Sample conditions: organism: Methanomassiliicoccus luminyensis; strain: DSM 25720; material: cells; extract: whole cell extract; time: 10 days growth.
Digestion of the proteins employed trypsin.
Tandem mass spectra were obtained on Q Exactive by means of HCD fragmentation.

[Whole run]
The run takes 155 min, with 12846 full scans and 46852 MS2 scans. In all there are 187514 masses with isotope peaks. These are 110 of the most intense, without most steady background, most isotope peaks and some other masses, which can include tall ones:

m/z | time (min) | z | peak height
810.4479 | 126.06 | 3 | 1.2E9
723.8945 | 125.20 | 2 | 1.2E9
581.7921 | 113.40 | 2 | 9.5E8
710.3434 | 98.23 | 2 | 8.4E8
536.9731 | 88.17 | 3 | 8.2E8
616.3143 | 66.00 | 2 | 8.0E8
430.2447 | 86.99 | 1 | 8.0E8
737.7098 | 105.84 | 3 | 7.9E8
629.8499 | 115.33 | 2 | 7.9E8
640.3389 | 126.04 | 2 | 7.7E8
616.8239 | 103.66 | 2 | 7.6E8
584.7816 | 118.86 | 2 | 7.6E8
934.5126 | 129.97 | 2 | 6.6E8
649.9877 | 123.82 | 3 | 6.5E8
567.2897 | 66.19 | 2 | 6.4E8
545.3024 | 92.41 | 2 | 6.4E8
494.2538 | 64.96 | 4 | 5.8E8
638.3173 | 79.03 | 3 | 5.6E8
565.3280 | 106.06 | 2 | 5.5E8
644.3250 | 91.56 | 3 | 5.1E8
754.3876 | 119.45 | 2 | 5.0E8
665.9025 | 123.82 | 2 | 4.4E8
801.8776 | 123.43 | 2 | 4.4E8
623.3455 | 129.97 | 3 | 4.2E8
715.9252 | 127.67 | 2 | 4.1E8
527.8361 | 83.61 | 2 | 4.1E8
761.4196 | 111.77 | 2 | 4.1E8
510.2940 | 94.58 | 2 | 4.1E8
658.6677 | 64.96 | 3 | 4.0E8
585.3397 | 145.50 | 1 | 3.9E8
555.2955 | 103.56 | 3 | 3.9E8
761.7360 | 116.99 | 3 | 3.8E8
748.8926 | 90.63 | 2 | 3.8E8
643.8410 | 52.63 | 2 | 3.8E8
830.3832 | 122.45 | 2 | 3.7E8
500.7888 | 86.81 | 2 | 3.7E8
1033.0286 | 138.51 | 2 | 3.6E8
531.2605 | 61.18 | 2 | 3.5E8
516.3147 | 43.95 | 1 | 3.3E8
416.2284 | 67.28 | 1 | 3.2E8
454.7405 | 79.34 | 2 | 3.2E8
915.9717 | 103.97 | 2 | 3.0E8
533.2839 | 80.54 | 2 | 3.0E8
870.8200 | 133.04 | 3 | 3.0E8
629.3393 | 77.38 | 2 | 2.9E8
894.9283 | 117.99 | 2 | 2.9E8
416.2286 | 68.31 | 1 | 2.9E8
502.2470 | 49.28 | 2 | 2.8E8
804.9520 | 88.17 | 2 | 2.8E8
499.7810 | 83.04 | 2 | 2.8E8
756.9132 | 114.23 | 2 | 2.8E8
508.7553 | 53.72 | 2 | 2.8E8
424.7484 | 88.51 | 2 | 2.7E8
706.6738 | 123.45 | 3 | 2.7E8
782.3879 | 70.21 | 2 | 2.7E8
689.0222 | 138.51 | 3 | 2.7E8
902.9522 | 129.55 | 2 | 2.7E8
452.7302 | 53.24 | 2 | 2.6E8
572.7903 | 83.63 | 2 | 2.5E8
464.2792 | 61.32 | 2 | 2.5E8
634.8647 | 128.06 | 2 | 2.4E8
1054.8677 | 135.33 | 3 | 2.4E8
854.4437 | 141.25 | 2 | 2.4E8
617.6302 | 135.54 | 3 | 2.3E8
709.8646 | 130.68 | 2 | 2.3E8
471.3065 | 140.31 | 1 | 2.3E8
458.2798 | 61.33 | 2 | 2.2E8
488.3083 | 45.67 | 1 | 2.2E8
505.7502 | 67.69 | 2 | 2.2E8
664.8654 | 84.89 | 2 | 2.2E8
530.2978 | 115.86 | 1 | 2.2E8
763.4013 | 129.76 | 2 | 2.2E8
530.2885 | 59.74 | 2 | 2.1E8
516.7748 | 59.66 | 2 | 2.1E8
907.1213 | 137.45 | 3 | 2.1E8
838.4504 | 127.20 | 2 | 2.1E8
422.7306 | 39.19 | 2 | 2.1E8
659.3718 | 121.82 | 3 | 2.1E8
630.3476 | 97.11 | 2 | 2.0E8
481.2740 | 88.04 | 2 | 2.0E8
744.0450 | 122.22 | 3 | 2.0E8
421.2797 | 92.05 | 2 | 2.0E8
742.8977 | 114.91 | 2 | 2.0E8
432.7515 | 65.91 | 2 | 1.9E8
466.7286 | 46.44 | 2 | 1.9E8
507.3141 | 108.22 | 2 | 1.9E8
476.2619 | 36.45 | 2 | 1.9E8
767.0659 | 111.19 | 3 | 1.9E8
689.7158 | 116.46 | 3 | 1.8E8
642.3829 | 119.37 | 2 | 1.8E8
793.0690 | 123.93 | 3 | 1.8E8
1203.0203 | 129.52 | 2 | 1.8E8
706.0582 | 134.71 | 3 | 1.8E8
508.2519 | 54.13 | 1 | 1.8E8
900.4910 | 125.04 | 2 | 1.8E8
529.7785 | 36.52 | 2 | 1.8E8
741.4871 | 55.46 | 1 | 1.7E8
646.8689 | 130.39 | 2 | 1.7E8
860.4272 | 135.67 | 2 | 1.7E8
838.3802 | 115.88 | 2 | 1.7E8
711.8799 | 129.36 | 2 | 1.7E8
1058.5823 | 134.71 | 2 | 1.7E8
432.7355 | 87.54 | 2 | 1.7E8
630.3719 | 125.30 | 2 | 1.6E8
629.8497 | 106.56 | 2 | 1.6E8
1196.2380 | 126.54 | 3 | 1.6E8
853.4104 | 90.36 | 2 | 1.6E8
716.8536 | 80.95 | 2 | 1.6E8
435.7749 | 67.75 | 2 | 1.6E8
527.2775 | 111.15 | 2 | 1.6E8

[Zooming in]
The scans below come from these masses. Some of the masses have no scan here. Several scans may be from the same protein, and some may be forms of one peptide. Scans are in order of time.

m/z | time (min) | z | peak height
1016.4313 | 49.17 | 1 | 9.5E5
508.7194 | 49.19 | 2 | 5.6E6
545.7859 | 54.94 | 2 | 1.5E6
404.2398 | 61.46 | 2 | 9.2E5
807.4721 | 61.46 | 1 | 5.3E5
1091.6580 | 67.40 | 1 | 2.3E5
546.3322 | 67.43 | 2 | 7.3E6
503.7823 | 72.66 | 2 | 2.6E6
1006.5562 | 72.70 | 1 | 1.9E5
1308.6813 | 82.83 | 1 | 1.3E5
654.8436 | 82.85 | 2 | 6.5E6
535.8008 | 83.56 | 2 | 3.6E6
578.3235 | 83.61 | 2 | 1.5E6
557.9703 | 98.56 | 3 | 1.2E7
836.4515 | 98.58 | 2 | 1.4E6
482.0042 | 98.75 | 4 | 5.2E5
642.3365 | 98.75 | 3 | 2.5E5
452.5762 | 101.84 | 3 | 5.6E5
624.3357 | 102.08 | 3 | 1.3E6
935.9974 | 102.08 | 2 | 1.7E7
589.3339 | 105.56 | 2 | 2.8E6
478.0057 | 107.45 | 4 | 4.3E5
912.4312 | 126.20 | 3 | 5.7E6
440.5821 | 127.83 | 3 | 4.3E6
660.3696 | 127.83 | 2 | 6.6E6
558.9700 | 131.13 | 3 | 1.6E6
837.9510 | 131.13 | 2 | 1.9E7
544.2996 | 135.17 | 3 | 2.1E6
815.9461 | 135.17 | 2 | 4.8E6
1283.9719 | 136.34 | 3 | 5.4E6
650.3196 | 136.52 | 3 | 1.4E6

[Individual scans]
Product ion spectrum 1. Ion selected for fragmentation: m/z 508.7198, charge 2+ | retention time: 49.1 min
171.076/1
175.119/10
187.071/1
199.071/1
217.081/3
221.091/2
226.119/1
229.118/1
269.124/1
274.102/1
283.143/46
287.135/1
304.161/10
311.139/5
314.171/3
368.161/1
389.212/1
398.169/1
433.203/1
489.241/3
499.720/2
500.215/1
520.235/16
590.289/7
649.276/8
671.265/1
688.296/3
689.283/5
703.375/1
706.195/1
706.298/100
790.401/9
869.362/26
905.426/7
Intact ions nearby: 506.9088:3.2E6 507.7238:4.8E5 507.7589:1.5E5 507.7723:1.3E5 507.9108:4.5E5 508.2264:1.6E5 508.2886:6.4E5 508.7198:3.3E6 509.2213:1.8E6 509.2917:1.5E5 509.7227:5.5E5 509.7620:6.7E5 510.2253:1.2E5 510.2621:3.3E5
Fragment annotation:
175.12,y(1)
304.16,y(2)
433.20,y(3)
520.24,y(4)
649.28,y(5)
706.30,y(6)
869.36,y(7)
311.14,b(2)
368.16,b(3)
287.14,y(2)-NH3
283.14,a(2)
187.07,GE internal
199.07,ES-H2O internal
217.08,ES internal
221.09,YG internal
274.10,GES internal
Best hit: FYGESEER (confidence 0.99)

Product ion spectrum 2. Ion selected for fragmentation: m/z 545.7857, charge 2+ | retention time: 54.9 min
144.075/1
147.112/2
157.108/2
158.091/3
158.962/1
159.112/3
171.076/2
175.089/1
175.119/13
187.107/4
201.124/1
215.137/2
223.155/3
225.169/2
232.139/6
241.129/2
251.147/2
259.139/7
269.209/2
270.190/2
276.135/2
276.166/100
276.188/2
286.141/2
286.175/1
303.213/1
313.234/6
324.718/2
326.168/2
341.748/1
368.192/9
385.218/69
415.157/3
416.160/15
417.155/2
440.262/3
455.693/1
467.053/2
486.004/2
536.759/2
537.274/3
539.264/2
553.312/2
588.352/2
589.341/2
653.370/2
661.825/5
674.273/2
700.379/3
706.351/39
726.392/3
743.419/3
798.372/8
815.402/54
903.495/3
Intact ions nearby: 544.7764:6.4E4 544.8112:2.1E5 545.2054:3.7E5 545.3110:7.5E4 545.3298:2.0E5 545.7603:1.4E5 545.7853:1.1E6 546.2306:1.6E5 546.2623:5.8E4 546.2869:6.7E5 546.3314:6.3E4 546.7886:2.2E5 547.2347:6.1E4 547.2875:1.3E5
Fragment annotation:
175.12,y(1)
276.17,y(2)
706.35,y(6)
270.19,b(2)
385.22,b(3)
553.31,b(5)
700.38,b(6)
815.40,b(7)
157.11,y(1)-H2O
158.09,y(1)-NH3
259.14,y(2)-NH3
368.19,b(3)-NH3
798.37,b(7)-NH3
537.27,prec-NH3^2
326.17,LDP internal
Best hit: RLDPAFDTR (confidence 0.95)

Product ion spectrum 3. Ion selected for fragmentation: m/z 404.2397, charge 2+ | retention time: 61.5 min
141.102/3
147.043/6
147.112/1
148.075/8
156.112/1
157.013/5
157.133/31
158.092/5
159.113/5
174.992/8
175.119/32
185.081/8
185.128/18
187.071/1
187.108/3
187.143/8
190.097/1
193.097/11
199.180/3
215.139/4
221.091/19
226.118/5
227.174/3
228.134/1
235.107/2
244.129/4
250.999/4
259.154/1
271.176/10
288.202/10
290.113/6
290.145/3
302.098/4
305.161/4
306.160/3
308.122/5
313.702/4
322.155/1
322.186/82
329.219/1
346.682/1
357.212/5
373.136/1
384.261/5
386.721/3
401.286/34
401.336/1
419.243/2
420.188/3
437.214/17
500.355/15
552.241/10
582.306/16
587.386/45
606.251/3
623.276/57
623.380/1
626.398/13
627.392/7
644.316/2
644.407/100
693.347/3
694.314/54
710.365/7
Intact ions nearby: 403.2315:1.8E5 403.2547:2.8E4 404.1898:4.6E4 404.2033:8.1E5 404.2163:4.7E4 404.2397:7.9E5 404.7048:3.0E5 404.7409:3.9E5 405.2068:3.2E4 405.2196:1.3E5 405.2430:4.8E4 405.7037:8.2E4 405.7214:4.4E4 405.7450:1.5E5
Fragment annotation:
175.12,y(1)
288.20,y(2)
401.29,y(3)
500.36,y(4)
587.39,y(5)
644.41,y(6)
221.09,b(2)
308.12,b(3)
158.09,y(1)-NH3
271.18,y(2)-NH3
384.26,y(3)-NH3
626.40,y(6)-H2O
313.70,y(6)-H2O^2
290.11,b(3)-H2O
193.10,a(2)
159.11,SV-CO internal
187.11,SV internal
199.18,II-CO internal
226.12,GSV-H2O internal
227.17,II internal
244.13,GSV internal
357.21,GSVI internal
Best hit: YGSVIIR (confidence 0.99)

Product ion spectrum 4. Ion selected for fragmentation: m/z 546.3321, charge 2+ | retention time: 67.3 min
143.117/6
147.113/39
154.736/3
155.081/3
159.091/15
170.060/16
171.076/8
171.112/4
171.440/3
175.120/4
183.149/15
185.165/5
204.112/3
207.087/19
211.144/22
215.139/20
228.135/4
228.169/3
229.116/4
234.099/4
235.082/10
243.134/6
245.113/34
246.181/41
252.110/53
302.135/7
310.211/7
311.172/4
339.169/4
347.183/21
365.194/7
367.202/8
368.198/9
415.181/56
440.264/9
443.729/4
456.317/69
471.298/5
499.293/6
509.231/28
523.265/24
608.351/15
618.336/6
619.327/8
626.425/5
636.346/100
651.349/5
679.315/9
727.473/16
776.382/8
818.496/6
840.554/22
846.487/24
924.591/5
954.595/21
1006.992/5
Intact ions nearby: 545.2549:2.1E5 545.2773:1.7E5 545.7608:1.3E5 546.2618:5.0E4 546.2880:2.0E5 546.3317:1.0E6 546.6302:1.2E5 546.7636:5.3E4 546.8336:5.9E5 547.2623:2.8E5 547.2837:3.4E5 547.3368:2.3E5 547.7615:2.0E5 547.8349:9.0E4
Fragment annotation:
147.11,y(1)
246.18,y(2)
456.32,y(4)
626.43,y(6)
727.47,y(7)
840.55,y(8)
954.60,y(9)
252.11,b(2)
365.19,b(3)
523.27,b(5)
636.35,b(6)
367.20,b(7)^2
846.49,b(8)
228.17,y(2)-H2O
234.10,b(2)-H2O
235.08,b(2)-NH3
347.18,b(3)-H2O
618.34,b(6)-H2O
619.33,b(6)-NH3
608.35,a(6)
143.12,GI-CO internal
171.11,GI internal
183.15,IP-CO internal
211.14,IP internal
215.14,LT internal
228.14,NL internal
310.21,PIV internal
Best hit: HNLTGIPIVK (confidence 0.99)

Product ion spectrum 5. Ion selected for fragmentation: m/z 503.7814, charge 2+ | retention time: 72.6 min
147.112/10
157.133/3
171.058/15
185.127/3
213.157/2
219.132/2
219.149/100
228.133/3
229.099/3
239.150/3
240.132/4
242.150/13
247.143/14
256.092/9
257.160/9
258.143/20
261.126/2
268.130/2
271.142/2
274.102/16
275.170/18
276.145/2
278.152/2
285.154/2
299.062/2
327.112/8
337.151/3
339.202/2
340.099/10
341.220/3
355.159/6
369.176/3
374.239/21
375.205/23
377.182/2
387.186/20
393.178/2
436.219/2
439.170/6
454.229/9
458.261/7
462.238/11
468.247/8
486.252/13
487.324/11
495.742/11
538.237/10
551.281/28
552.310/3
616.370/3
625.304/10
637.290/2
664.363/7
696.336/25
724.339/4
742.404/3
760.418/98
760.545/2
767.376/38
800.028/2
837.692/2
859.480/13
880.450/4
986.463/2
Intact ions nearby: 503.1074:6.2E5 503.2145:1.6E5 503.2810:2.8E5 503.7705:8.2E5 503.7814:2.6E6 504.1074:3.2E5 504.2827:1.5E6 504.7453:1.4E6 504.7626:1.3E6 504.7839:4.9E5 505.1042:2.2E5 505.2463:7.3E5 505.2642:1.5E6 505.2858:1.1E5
Fragment annotation:
147.11,y(1)
275.17,y(2)
374.24,y(3)
487.32,y(4)
616.37,y(5)
760.42,y(7)
859.48,y(8)
247.14,b(2)
257.16,y(2)-H2O
258.14,y(2)-NH3
742.40,y(7)-H2O
219.15,a(2)
213.16,LV internal
228.13,VQ internal
256.09,GSE-H2O internal
274.10,GSE internal
341.22,LVQ internal
387.19,GSEL internal
Best hit: FVGSELVQK (confidence 0.98)

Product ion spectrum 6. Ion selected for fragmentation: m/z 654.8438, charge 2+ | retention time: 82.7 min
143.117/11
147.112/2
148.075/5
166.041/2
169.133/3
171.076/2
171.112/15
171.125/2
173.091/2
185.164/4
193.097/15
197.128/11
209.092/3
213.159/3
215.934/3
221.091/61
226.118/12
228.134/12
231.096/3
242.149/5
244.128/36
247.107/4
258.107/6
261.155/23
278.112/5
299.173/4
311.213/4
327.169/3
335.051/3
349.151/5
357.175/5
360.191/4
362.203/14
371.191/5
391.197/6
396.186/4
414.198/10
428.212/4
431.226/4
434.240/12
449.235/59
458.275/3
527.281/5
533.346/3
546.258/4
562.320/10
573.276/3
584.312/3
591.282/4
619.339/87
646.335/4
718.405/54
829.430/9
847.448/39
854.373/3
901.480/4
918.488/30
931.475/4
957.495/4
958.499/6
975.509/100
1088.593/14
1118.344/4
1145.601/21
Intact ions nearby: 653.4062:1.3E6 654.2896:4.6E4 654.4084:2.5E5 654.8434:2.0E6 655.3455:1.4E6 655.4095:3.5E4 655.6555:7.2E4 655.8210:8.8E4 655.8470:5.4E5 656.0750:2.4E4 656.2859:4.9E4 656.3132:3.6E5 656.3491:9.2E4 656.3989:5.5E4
Fragment annotation:
147.11,y(1)
261.16,y(2)
362.20,y(3)
449.24,y(4)
562.32,y(5)
619.34,y(6)
718.41,y(7)
847.45,y(8)
918.49,y(9)
975.51,y(10)
1088.59,y(11)
221.09,b(2)
391.20,b(4)
591.28,b(6)
244.13,y(2)-NH3
431.23,y(4)-H2O
957.50,y(10)-H2O
193.10,a(2)
646.34,prec-NH3^2
143.12,GL-CO internal
171.11,GL internal
228.13,GLG internal
242.15,LGA internal
258.11,GAE internal
299.17,GLGA internal
357.18,GAEV internal
371.19,LGAE internal
Best hit: YGLGAEVGISTNK (confidence 0.99)

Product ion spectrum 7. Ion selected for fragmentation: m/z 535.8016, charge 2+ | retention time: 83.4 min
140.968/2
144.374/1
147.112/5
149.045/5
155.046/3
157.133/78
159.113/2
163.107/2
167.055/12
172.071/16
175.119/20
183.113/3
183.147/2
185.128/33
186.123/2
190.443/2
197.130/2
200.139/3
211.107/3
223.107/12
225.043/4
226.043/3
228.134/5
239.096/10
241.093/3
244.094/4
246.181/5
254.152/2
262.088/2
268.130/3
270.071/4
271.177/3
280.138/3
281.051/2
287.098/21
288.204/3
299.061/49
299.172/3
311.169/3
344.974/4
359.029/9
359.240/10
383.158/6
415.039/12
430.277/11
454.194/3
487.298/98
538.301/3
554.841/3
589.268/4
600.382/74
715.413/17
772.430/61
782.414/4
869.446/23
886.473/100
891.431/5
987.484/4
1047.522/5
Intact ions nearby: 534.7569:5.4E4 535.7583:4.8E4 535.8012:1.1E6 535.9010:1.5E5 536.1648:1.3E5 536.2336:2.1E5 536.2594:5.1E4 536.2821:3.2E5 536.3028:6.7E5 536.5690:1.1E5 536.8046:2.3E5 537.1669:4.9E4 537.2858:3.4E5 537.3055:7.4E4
Fragment annotation:
175.12,y(1)
288.20,y(2)
359.24,y(3)
430.28,y(4)
487.30,y(5)
600.38,y(6)
715.41,y(7)
772.43,y(8)
886.47,y(9)
185.13,b(2)
299.17,b(3)
869.45,y(9)-NH3
454.19,b(5)-NH3
157.13,a(2)
271.18,a(3)
172.07,NG internal
200.14,LN-CO internal
228.13,LN internal
287.10,NGD internal
Best hit: ALNGDIGAALR (confidence 0.99)

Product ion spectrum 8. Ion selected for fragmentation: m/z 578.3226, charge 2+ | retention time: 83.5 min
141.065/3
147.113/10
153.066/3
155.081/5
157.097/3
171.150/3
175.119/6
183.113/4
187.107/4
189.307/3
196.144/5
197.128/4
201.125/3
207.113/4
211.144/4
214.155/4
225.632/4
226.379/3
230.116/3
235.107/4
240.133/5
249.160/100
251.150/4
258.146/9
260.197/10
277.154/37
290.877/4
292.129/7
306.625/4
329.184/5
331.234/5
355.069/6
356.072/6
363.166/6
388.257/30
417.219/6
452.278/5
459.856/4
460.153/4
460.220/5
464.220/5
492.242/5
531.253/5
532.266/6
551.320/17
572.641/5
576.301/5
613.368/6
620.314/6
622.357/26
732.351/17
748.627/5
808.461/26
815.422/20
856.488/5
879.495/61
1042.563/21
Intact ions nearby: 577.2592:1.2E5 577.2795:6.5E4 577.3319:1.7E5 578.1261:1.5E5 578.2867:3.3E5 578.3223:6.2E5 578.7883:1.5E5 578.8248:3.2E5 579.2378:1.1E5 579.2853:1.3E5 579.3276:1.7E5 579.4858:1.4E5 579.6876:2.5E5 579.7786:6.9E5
Fragment annotation:
147.11,y(1)
260.20,y(2)
331.23,y(3)
388.26,y(4)
551.32,y(5)
622.36,y(6)
808.46,y(8)
879.50,y(9)
1042.56,y(10)
277.15,b(2)
417.22,b(4)-H2O
249.16,a(2)
187.11,SV internal
207.11,YA-CO internal
235.11,YA internal
240.13,ASV-H2O internal
258.15,ASV internal
292.13,AYG internal
329.18,ASVA internal
363.17,AYGA internal
Best hit: IYASVAYGAIK (confidence 0.99)

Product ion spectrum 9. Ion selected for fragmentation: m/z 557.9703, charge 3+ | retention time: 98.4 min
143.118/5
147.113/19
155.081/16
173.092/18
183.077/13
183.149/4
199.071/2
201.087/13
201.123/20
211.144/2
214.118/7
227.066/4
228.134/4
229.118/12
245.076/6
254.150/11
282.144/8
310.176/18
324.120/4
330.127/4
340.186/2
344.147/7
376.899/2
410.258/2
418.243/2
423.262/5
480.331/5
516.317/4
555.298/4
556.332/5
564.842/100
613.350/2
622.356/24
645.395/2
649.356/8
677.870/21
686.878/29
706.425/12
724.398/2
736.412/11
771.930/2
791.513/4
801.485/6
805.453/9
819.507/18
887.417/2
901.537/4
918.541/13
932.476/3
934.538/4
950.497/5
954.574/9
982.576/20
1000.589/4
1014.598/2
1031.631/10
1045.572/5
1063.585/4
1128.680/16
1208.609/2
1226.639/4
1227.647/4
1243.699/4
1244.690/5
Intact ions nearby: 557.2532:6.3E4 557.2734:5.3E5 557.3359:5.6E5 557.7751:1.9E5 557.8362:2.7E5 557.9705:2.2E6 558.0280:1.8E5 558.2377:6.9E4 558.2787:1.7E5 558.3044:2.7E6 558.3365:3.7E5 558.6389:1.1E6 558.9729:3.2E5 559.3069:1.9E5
Fragment annotation:
147.11,y(1)
310.18,y(2)
423.26,y(3)
649.36,y(5)
805.45,y(6)
918.54,y(7)
1031.63,y(8)
516.32,y(8)^2
1128.68,y(9)
564.84,y(9)^2
1243.70,y(10)
622.36,y(10)^2
686.88,y(11)^2
736.41,y(12)^2
771.93,y(13)^2
201.09,b(2)
1014.60,y(8)-NH3
556.33,y(9)-NH3^2
613.35,y(10)-H2O^2
677.87,y(11)-H2O^2
183.08,b(2)-H2O
282.14,b(3)-H2O
173.09,a(2)
183.15,PL-CO internal
201.12,VE-CO internal
211.14,PL internal
227.07,ED-H2O internal
229.12,VE internal
245.08,ED internal
340.19,PEL internal
344.15,VED internal
480.33,PLLR internal
706.43,PLLRPE internal
Best hit: EAVEDPLLRPELYK (confidence 0.99)

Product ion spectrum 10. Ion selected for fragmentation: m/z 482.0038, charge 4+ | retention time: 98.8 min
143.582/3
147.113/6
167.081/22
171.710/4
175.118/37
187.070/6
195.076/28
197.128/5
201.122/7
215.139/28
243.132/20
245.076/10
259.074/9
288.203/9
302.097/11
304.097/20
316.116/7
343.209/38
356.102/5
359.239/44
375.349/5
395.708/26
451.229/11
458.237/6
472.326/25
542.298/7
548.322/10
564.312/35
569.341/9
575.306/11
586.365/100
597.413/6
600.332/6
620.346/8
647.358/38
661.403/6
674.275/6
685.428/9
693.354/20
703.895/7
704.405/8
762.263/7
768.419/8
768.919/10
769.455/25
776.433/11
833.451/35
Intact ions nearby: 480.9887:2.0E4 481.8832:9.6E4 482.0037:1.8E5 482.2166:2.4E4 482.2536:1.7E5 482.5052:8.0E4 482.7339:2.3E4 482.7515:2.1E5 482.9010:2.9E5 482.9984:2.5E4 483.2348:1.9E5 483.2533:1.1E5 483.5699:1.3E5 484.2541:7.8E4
Fragment annotation:
175.12,y(1)
451.23,y(3)
564.31,y(4)
693.35,y(5)
395.71,y(6)^2
647.36,y(10)^2
703.90,y(11)^2
768.42,y(12)^2
259.07,b(2)-H2O
768.92,y(12)^2 13C
Best hit: EM(ox)IELPLRHPELFER (confidence 0.99)

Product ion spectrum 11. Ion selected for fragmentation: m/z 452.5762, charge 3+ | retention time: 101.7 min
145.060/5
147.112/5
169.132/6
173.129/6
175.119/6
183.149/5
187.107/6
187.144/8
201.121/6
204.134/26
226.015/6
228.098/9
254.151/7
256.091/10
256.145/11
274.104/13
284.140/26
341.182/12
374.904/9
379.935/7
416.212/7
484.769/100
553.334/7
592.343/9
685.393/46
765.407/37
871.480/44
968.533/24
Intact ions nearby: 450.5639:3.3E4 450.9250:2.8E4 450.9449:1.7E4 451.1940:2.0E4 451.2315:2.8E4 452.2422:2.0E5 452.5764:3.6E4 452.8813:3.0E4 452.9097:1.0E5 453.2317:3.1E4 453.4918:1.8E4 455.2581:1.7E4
Fragment annotation:
147.11,y(1)
204.13,y(2)
416.21,y(4)
685.39,y(6)
871.48,y(7)
968.53,y(8)
484.77,y(8)^2
274.10,b(3)
187.11,y(2)-NH3
256.09,b(3)-H2O
145.06,a(2)
256.15,PW-CO internal
284.14,PW internal
765.41,PWLRPD internal
Best hit: DGTLPWLRPDGK via the M+1 peak (confidence 0.99)

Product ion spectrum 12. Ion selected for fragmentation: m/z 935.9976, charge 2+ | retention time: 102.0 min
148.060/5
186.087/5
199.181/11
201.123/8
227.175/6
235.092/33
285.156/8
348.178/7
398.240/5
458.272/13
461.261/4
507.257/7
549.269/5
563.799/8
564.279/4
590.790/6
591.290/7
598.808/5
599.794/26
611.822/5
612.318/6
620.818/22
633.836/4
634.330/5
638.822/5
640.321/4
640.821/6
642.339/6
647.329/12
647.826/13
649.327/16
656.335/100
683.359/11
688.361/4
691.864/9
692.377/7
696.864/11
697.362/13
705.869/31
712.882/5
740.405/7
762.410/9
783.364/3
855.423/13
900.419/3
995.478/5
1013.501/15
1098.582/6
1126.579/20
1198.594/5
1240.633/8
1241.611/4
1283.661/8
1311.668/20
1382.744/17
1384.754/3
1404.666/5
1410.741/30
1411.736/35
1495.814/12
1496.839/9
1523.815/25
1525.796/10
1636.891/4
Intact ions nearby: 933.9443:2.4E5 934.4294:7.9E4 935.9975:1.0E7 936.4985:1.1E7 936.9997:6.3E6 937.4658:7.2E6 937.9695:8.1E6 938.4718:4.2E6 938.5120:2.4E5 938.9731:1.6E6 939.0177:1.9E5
Fragment annotation:
148.06,y(1)
235.09,y(2)
348.18,y(3)
461.26,y(4)
201.12,b(2)
458.27,b(4)
740.41,b(7)
855.42,b(8)
1013.50,b(10)
507.26,b(10)^2
1126.58,b(11)
563.80,b(11)^2
1240.63,b(12)
620.82,b(12)^2
1311.67,b(13)
656.34,b(13)^2
1410.74,b(14)
705.87,b(14)^2
1523.82,b(15)
762.41,b(15)^2
1636.89,b(16)
995.48,b(10)-H2O
611.82,b(12)-H2O^2
647.33,b(13)-H2O^2
647.83,b(13)-NH3^2
696.86,b(14)-H2O^2
697.36,b(14)-NH3^2
1382.74,a(14)
1495.81,a(15)
186.09,GQ internal
199.18,LI-CO internal
227.18,LI internal
285.16,NAV internal
398.24,INAV internal
612.32,b(12)-H2O^2 13C
1411.74,b(14) 13C
Best hit: VTSR(me)PGQDGTINAVLISE (confidence 0.85) or something unlisted (confidence 0.15)

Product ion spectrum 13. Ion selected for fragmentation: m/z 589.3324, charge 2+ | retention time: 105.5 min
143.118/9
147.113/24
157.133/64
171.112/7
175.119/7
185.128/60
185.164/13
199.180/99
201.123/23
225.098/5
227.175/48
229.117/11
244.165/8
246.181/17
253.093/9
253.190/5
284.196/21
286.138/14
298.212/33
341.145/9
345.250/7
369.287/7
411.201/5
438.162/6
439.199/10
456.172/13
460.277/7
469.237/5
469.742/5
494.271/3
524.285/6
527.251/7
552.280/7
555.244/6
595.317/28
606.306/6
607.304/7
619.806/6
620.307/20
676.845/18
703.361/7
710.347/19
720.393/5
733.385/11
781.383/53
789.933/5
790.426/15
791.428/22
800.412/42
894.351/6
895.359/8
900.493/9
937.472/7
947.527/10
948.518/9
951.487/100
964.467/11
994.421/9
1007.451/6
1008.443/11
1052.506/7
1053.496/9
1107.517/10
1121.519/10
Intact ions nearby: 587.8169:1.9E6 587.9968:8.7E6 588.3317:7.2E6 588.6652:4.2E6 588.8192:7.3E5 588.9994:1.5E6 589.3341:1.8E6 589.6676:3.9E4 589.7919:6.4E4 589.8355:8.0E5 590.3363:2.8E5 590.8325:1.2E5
Fragment annotation:
175.12,y(1)
494.27,y(4)
595.32,y(5)
710.35,y(6)
781.38,y(7)
951.49,y(9)
227.18,b(2)
284.20,b(3)
199.18,a(2)
Best hit: LIGIADTTFAR (confidence 0.50) or IIGIADTTFAR (confidence 0.50)
Mass alone cannot separate the I and L versions.

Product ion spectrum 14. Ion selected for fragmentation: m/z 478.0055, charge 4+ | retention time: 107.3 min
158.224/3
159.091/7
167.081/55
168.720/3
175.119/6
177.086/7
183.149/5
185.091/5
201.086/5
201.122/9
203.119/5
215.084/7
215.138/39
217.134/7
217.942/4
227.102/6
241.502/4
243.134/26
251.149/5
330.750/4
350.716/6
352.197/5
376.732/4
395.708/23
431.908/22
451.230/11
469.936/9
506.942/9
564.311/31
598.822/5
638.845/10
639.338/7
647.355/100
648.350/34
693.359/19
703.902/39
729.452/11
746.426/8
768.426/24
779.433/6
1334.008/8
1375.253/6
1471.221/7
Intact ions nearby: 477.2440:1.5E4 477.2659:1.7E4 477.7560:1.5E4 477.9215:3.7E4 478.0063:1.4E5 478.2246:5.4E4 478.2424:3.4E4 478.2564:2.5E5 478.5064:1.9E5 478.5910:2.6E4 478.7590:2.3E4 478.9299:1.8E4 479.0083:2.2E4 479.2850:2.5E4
Compared with scan 10, this peptide measures about 15.99 Da lighter. Recurring here: scan 10's y(1), y(3), y(4), y(5), y(6)^2, y(10)^2, y(11)^2 and y(12)^2.
Fragment annotation:
175.12,y(1)
451.23,y(3)
564.31,y(4)
693.36,y(5)
395.71,y(6)^2
598.82,y(9)^2
647.36,y(10)^2
431.91,y(10)^3
703.90,y(11)^2
768.43,y(12)^2
638.85,y(10)-NH3^2
215.14,IE-CO internal
227.10,PE internal
243.13,IE internal
Best hit: EMIELPLRHPELFER (confidence 0.99)

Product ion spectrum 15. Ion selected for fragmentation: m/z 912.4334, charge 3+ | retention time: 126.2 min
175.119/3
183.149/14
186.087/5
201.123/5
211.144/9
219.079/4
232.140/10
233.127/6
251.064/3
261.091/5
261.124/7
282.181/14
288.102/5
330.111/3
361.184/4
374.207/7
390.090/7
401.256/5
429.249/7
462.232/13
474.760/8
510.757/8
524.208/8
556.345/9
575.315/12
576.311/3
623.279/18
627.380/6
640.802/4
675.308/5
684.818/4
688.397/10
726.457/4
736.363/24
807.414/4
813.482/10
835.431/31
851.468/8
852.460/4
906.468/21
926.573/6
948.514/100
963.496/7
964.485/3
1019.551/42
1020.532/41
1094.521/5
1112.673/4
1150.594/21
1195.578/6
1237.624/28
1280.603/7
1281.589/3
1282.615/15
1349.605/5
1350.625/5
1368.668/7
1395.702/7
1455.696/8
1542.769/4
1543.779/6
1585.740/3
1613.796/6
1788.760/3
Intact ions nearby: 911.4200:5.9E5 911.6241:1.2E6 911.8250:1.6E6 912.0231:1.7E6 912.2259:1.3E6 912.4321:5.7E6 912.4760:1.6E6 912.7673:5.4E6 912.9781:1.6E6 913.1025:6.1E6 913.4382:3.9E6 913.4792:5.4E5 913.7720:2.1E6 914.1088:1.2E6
Fragment annotation: -
Best hit: no reliable match

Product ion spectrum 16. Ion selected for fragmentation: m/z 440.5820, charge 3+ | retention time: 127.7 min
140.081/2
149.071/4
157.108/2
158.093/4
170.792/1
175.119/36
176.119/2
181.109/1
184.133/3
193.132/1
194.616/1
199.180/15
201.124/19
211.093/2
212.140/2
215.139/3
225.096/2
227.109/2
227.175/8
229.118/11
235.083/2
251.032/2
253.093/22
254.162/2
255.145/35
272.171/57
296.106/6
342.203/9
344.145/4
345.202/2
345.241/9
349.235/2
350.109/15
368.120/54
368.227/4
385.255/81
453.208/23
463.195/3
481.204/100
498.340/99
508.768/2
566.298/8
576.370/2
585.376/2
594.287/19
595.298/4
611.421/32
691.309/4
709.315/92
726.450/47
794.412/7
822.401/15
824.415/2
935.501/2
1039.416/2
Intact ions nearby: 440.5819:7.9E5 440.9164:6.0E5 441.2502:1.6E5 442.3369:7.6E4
Fragment annotation:
175.12,y(1)
272.17,y(2)
385.26,y(3)
193.13,y(3)^2
498.34,y(4)
611.42,y(5)
726.45,y(6)
253.09,b(2)
368.12,b(3)
481.20,b(4)
594.29,b(5)
709.32,b(6)
822.40,b(7)
157.11,y(1)-H2O
158.09,y(1)-NH3
254.16,y(2)-H2O
255.15,y(2)-NH3
368.23,y(3)-NH3
235.08,b(2)-H2O
350.11,b(3)-H2O
463.20,b(4)-H2O
691.31,b(6)-H2O
225.10,a(2)
453.21,a(4)
199.18,LI-CO internal
201.12,DL-CO internal
227.18,LI internal
229.12,DL internal
342.20,DLI internal
344.15,DDL internal
Best hit: HDDLIDLIIPR (confidence 0.99)

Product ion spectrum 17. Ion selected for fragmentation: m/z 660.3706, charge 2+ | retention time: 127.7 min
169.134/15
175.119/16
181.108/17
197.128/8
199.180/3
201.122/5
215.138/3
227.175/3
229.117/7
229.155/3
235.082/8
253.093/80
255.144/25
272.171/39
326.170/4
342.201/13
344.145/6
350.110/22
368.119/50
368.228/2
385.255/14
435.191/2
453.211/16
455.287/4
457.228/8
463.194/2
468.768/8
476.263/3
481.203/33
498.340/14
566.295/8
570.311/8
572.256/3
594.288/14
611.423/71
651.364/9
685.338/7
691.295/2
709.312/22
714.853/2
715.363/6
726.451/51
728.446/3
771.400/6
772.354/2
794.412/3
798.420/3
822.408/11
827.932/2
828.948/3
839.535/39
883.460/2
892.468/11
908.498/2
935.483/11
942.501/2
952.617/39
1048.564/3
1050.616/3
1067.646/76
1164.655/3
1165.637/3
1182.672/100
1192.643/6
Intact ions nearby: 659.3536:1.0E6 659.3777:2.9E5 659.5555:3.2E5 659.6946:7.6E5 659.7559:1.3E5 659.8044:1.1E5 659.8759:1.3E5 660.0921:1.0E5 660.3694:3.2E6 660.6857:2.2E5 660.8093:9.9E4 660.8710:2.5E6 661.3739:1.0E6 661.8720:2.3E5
The same neutral mass as scan 16, at another charge and at about the same time. Recurring here: that scan's b(5), b(6), y(1), y(2), y(3), y(4), y(5) and y(6).
Fragment annotation:
175.12,y(1)
272.17,y(2)
385.26,y(3)
498.34,y(4)
611.42,y(5)
726.45,y(6)
839.54,y(7)
952.62,y(8)
1067.65,y(9)
1182.67,y(10)
253.09,b(2)
368.12,b(3)
481.20,b(4)
594.29,b(5)
709.31,b(6)
935.48,b(8)
1048.56,b(9)
255.14,y(2)-NH3
368.23,y(3)-NH3
1050.62,y(9)-NH3
1164.66,y(10)-H2O
1165.64,y(10)-NH3
235.08,b(2)-H2O
350.11,b(3)-H2O
463.19,b(4)-H2O
453.21,a(4)
566.30,a(5)
651.36,prec-H2O^2
199.18,LI-CO internal
201.12,DL-CO internal
227.18,LI internal
229.12,DL internal
342.20,DLI internal
344.15,DDL internal
455.29,LIDL internal
457.23,DDLI internal
Best hit: HDDLIDLIIPR (confidence 0.99)

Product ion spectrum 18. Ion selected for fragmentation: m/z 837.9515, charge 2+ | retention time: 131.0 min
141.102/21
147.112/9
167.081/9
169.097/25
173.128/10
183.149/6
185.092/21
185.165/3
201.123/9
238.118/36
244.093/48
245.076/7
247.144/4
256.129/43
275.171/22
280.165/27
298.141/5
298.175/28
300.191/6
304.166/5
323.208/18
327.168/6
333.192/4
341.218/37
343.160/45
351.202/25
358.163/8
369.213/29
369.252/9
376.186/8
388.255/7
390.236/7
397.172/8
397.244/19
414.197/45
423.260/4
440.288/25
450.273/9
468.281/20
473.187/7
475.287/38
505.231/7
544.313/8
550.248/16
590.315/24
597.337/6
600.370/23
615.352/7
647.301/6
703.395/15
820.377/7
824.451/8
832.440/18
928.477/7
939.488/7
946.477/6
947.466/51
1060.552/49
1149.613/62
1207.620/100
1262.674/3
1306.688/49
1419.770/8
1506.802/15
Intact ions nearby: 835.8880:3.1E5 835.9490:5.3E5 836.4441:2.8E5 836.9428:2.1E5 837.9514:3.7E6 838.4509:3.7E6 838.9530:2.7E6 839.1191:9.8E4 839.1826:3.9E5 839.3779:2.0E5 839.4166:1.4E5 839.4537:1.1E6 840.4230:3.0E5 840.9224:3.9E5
Fragment annotation:
147.11,y(1)
275.17,y(3)
388.26,y(4)
475.29,y(5)
590.32,y(6)
703.40,y(7)
832.44,y(8)
947.47,y(9)
1060.55,y(10)
1207.62,y(11)
1306.69,y(12)
1419.77,y(13)
1506.80,y(14)
169.10,b(2)
256.13,b(3)
369.21,b(4)
468.28,b(5)
615.35,b(6)
201.12,y(2)-NH3
238.12,b(3)-H2O
351.20,b(4)-H2O
450.27,b(5)-H2O
597.34,b(6)-H2O
141.10,a(2)
341.22,a(4)
440.29,a(5)
167.08,PS-H2O internal
185.09,PS internal
245.08,DE internal
247.14,VF internal
280.17,PSI-H2O internal
298.18,PSI internal
300.19,SIV internal
358.16,IDE internal
376.19,FID internal
397.24,PSIV internal
473.19,DELD internal
505.23,FIDE internal
544.31,PSIVF internal
Best hit: APSIVFIDELDSIGAK (confidence 0.99)

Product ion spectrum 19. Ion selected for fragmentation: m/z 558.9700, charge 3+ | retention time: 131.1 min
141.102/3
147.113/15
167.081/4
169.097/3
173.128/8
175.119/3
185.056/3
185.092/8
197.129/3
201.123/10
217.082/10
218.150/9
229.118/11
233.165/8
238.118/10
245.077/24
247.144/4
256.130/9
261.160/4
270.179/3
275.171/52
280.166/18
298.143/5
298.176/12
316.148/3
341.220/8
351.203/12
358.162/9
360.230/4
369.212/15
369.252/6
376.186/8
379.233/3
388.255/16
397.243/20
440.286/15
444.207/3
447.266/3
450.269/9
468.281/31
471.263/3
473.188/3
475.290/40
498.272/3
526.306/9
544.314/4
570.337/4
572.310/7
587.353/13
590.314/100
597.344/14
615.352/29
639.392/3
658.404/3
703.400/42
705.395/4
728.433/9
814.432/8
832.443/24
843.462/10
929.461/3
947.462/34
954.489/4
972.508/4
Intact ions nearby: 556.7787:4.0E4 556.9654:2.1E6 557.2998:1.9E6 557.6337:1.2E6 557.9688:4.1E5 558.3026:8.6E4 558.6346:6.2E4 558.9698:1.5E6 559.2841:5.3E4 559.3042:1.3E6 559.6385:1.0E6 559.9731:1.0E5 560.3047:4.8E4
The same neutral mass as scan 18, at another charge and at about the same time. The peaks in common include that scan's y(1), y(3), y(4), y(5), y(6), y(7), y(8) and y(9).
Fragment annotation:
147.11,y(1)
218.15,y(2)
275.17,y(3)
388.26,y(4)
475.29,y(5)
590.31,y(6)
703.40,y(7)
832.44,y(8)
947.46,y(9)
169.10,b(2)
256.13,b(3)
369.21,b(4)
468.28,b(5)
615.35,b(6)
728.43,b(7)
843.46,b(8)
972.51,b(9)
201.12,y(2)-NH3
572.31,y(6)-H2O
814.43,y(8)-H2O
929.46,y(9)-H2O
238.12,b(3)-H2O
351.20,b(4)-H2O
450.27,b(5)-H2O
597.34,b(6)-H2O
954.49,b(9)-H2O
141.10,a(2)
341.22,a(4)
440.29,a(5)
587.35,a(6)
167.08,PS-H2O internal
185.09,PS internal
217.08,DE-CO internal
229.12,ID internal
233.17,FI-CO internal
245.08,DE internal
247.14,VF internal
261.16,FI internal
280.17,PSI-H2O internal
298.18,PSI internal
316.15,LDS internal
358.16,IDE internal
360.23,IVF internal
376.19,FID internal
397.24,PSIV internal
473.19,DELD internal
544.31,PSIVF internal
Best hit: APSIVFIDELDSIGAK (confidence 0.99)

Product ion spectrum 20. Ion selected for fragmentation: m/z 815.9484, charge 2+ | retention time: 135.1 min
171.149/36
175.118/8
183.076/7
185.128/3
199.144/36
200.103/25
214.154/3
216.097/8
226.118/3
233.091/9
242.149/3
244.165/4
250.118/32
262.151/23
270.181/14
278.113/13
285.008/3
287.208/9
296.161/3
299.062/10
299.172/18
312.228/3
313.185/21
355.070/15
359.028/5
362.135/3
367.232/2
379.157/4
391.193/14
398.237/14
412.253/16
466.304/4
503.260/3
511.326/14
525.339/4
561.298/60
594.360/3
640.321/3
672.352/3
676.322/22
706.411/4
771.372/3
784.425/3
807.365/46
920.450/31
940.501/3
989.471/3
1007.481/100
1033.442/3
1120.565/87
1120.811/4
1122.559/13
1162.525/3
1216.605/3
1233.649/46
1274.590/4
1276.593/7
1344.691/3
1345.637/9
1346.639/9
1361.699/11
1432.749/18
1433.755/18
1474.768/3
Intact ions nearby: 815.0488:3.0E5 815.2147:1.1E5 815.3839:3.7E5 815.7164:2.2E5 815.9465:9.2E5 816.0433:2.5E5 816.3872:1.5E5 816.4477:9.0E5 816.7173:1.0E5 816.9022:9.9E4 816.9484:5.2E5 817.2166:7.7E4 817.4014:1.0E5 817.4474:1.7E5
Fragment annotation:
175.12,y(1)
807.37,y(7)
920.45,y(8)
1007.48,y(9)
1120.57,y(10)
1233.65,y(11)
1361.70,y(12)
1432.75,y(13)
199.14,b(2)
270.18,b(3)
398.24,b(4)
511.33,b(5)
989.47,y(9)-H2O
1344.69,y(12)-NH3
672.35,y(12)-H2O^2
171.15,a(2)
200.10,AQ internal
214.15,QL-CO internal
242.15,QL internal
299.17,VAQ internal
313.19,AQL internal
412.25,VAQL internal
1433.76,y(13) 13C
Best hit: VVAQLLSLM(ox)DGLEAR (confidence 0.99)

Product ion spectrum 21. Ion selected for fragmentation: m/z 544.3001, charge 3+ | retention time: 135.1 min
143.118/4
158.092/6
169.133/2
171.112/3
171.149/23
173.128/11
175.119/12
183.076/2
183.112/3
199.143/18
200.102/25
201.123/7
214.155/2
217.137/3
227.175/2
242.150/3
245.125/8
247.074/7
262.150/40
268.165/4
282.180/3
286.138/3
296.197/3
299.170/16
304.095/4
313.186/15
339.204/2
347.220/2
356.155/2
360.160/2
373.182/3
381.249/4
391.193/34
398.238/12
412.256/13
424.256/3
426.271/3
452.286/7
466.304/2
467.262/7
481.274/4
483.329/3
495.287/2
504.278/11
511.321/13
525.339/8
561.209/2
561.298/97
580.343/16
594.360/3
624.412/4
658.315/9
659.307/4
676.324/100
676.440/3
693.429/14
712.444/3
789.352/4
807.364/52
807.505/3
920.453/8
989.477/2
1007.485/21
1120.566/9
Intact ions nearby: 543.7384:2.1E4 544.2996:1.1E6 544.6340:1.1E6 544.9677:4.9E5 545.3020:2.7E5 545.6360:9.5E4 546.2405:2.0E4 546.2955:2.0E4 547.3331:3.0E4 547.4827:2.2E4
The same neutral mass as scan 20, at another charge and at about the same time. Shared peaks include that scan's b(2), b(4), b(5), y(1), y(7), y(8), y(9) and y(10).
Fragment annotation:
175.12,y(1)
807.36,y(7)
920.45,y(8)
1007.49,y(9)
1120.57,y(10)
199.14,b(2)
398.24,b(4)
511.32,b(5)
624.41,b(6)
158.09,y(1)-NH3
789.35,y(7)-H2O
989.48,y(9)-H2O
693.43,b(7)-H2O
807.51,b(8)-NH3
171.15,a(2)
483.33,a(5)
286.14,DGL internal
299.17,VAQ internal
313.19,AQL internal
412.26,VAQL internal
426.27,AQLL internal
Best hit: VVAQLLSLM(ox)DGLEAR (confidence 0.99)

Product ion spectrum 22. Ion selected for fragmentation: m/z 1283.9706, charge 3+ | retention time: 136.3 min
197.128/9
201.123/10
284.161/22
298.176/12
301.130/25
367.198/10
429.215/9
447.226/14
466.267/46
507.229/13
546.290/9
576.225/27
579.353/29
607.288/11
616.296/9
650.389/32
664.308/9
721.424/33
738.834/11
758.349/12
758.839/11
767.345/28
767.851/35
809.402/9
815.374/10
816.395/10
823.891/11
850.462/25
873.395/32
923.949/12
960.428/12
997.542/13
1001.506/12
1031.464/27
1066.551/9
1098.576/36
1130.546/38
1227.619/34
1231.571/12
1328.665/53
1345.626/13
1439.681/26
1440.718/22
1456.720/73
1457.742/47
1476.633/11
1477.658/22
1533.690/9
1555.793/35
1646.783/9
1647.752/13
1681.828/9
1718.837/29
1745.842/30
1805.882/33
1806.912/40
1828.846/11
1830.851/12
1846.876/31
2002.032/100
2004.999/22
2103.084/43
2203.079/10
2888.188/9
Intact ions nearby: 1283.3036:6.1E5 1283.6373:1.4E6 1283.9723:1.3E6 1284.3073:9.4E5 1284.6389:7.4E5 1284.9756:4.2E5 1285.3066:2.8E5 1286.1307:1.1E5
Fragment annotation: -
Best hit: unassigned

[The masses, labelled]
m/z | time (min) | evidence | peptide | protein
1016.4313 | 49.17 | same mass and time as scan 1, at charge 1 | FYGESEER | ATPase AAA (R9TC18)
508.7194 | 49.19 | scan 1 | FYGESEER | ATPase AAA (R9TC18)
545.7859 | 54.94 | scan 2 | RLDPAFDTR | HTH OST-type domain-containing protein (R9T443)
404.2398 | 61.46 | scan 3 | YGSVIIR | HTH OST-type domain-containing protein (R9T443)
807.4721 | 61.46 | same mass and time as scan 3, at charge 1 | YGSVIIR | HTH OST-type domain-containing protein (R9T443)
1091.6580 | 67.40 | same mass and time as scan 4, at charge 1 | HNLTGIPIVK | Putative transcriptional regulator, contains C-terminal CBS domains (R9T5X6)
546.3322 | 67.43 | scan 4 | HNLTGIPIVK | Putative transcriptional regulator, contains C-terminal CBS domains (R9T5X6)
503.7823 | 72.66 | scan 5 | FVGSELVQK | pan
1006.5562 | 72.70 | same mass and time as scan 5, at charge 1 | FVGSELVQK | pan
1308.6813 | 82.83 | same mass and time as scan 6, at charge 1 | YGLGAEVGISTNK | proA
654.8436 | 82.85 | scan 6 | YGLGAEVGISTNK | proA
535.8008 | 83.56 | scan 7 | ALNGDIGAALR | HTH OST-type domain-containing protein (R9T443)
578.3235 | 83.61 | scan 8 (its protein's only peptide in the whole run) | IYASVAYGAIK | top6A (rests on one peptide)
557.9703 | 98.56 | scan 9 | EAVEDPLLRPELYK | pan
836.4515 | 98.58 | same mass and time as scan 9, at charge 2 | EAVEDPLLRPELYK | pan
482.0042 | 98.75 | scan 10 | EM(ox)IELPLRHPELFER | ATPase AAA (R9TC18)
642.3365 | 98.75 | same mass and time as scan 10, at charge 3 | EM(ox)IELPLRHPELFER | ATPase AAA (R9TC18)
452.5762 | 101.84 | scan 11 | DGTLPWLRPDGK via the M+1 peak | Methionine adenosyltransferase (R9T617)
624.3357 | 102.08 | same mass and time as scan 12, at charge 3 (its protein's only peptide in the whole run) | VTSR(me)PGQDGTINAVLISE | rps8e (rests on one peptide)
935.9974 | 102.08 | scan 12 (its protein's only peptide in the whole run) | VTSR(me)PGQDGTINAVLISE | rps8e (rests on one peptide)
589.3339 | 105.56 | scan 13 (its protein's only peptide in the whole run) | LIGIADTTFAR (I or L uncertain) | Riboflavin synthase (R9T956) (rests on one peptide)
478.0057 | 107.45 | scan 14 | EMIELPLRHPELFER | ATPase AAA (R9TC18)
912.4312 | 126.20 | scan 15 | unassigned | -
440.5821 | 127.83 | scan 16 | HDDLIDLIIPR | proA
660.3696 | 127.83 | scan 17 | HDDLIDLIIPR | proA
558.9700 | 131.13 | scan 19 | APSIVFIDELDSIGAK | pan
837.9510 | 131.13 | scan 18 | APSIVFIDELDSIGAK | pan
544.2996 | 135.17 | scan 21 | VVAQLLSLM(ox)DGLEAR | ATPase AAA (R9TC18)
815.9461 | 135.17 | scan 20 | VVAQLLSLM(ox)DGLEAR | ATPase AAA (R9TC18)
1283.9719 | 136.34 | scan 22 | unassigned | -
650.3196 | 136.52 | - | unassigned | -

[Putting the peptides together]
- Scans 1, 10, 14, 20 and 21: 3 peptides of ATPase AAA (MMINT_17110, R9TC18, Methanomassiliicoccus intestinalis). These scans cover residues 194-208, 254-261 and 300-314 of its 726 residues.
- Scans 2, 3 and 7: 3 peptides of HTH OST-type domain-containing protein (MMINT_00950, R9T443, Methanomassiliicoccus intestinalis). These scans cover residues 35-41 and 196-215 of its 476 residues.
- Scans 5, 9, 18 and 19: 3 peptides of Proteasome-activating nucleotidase (pan, R9TBM1, Methanomassiliicoccus intestinalis). These scans cover residues 159-172, 210-218 and 238-253 of its 402 residues.
- Scans 6, 16 and 17: 2 peptides of Gamma-glutamyl phosphate reductase (proA, R9T7Z3, Methanomassiliicoccus intestinalis). These scans cover residues 191-201 and 374-386 of its 429 residues.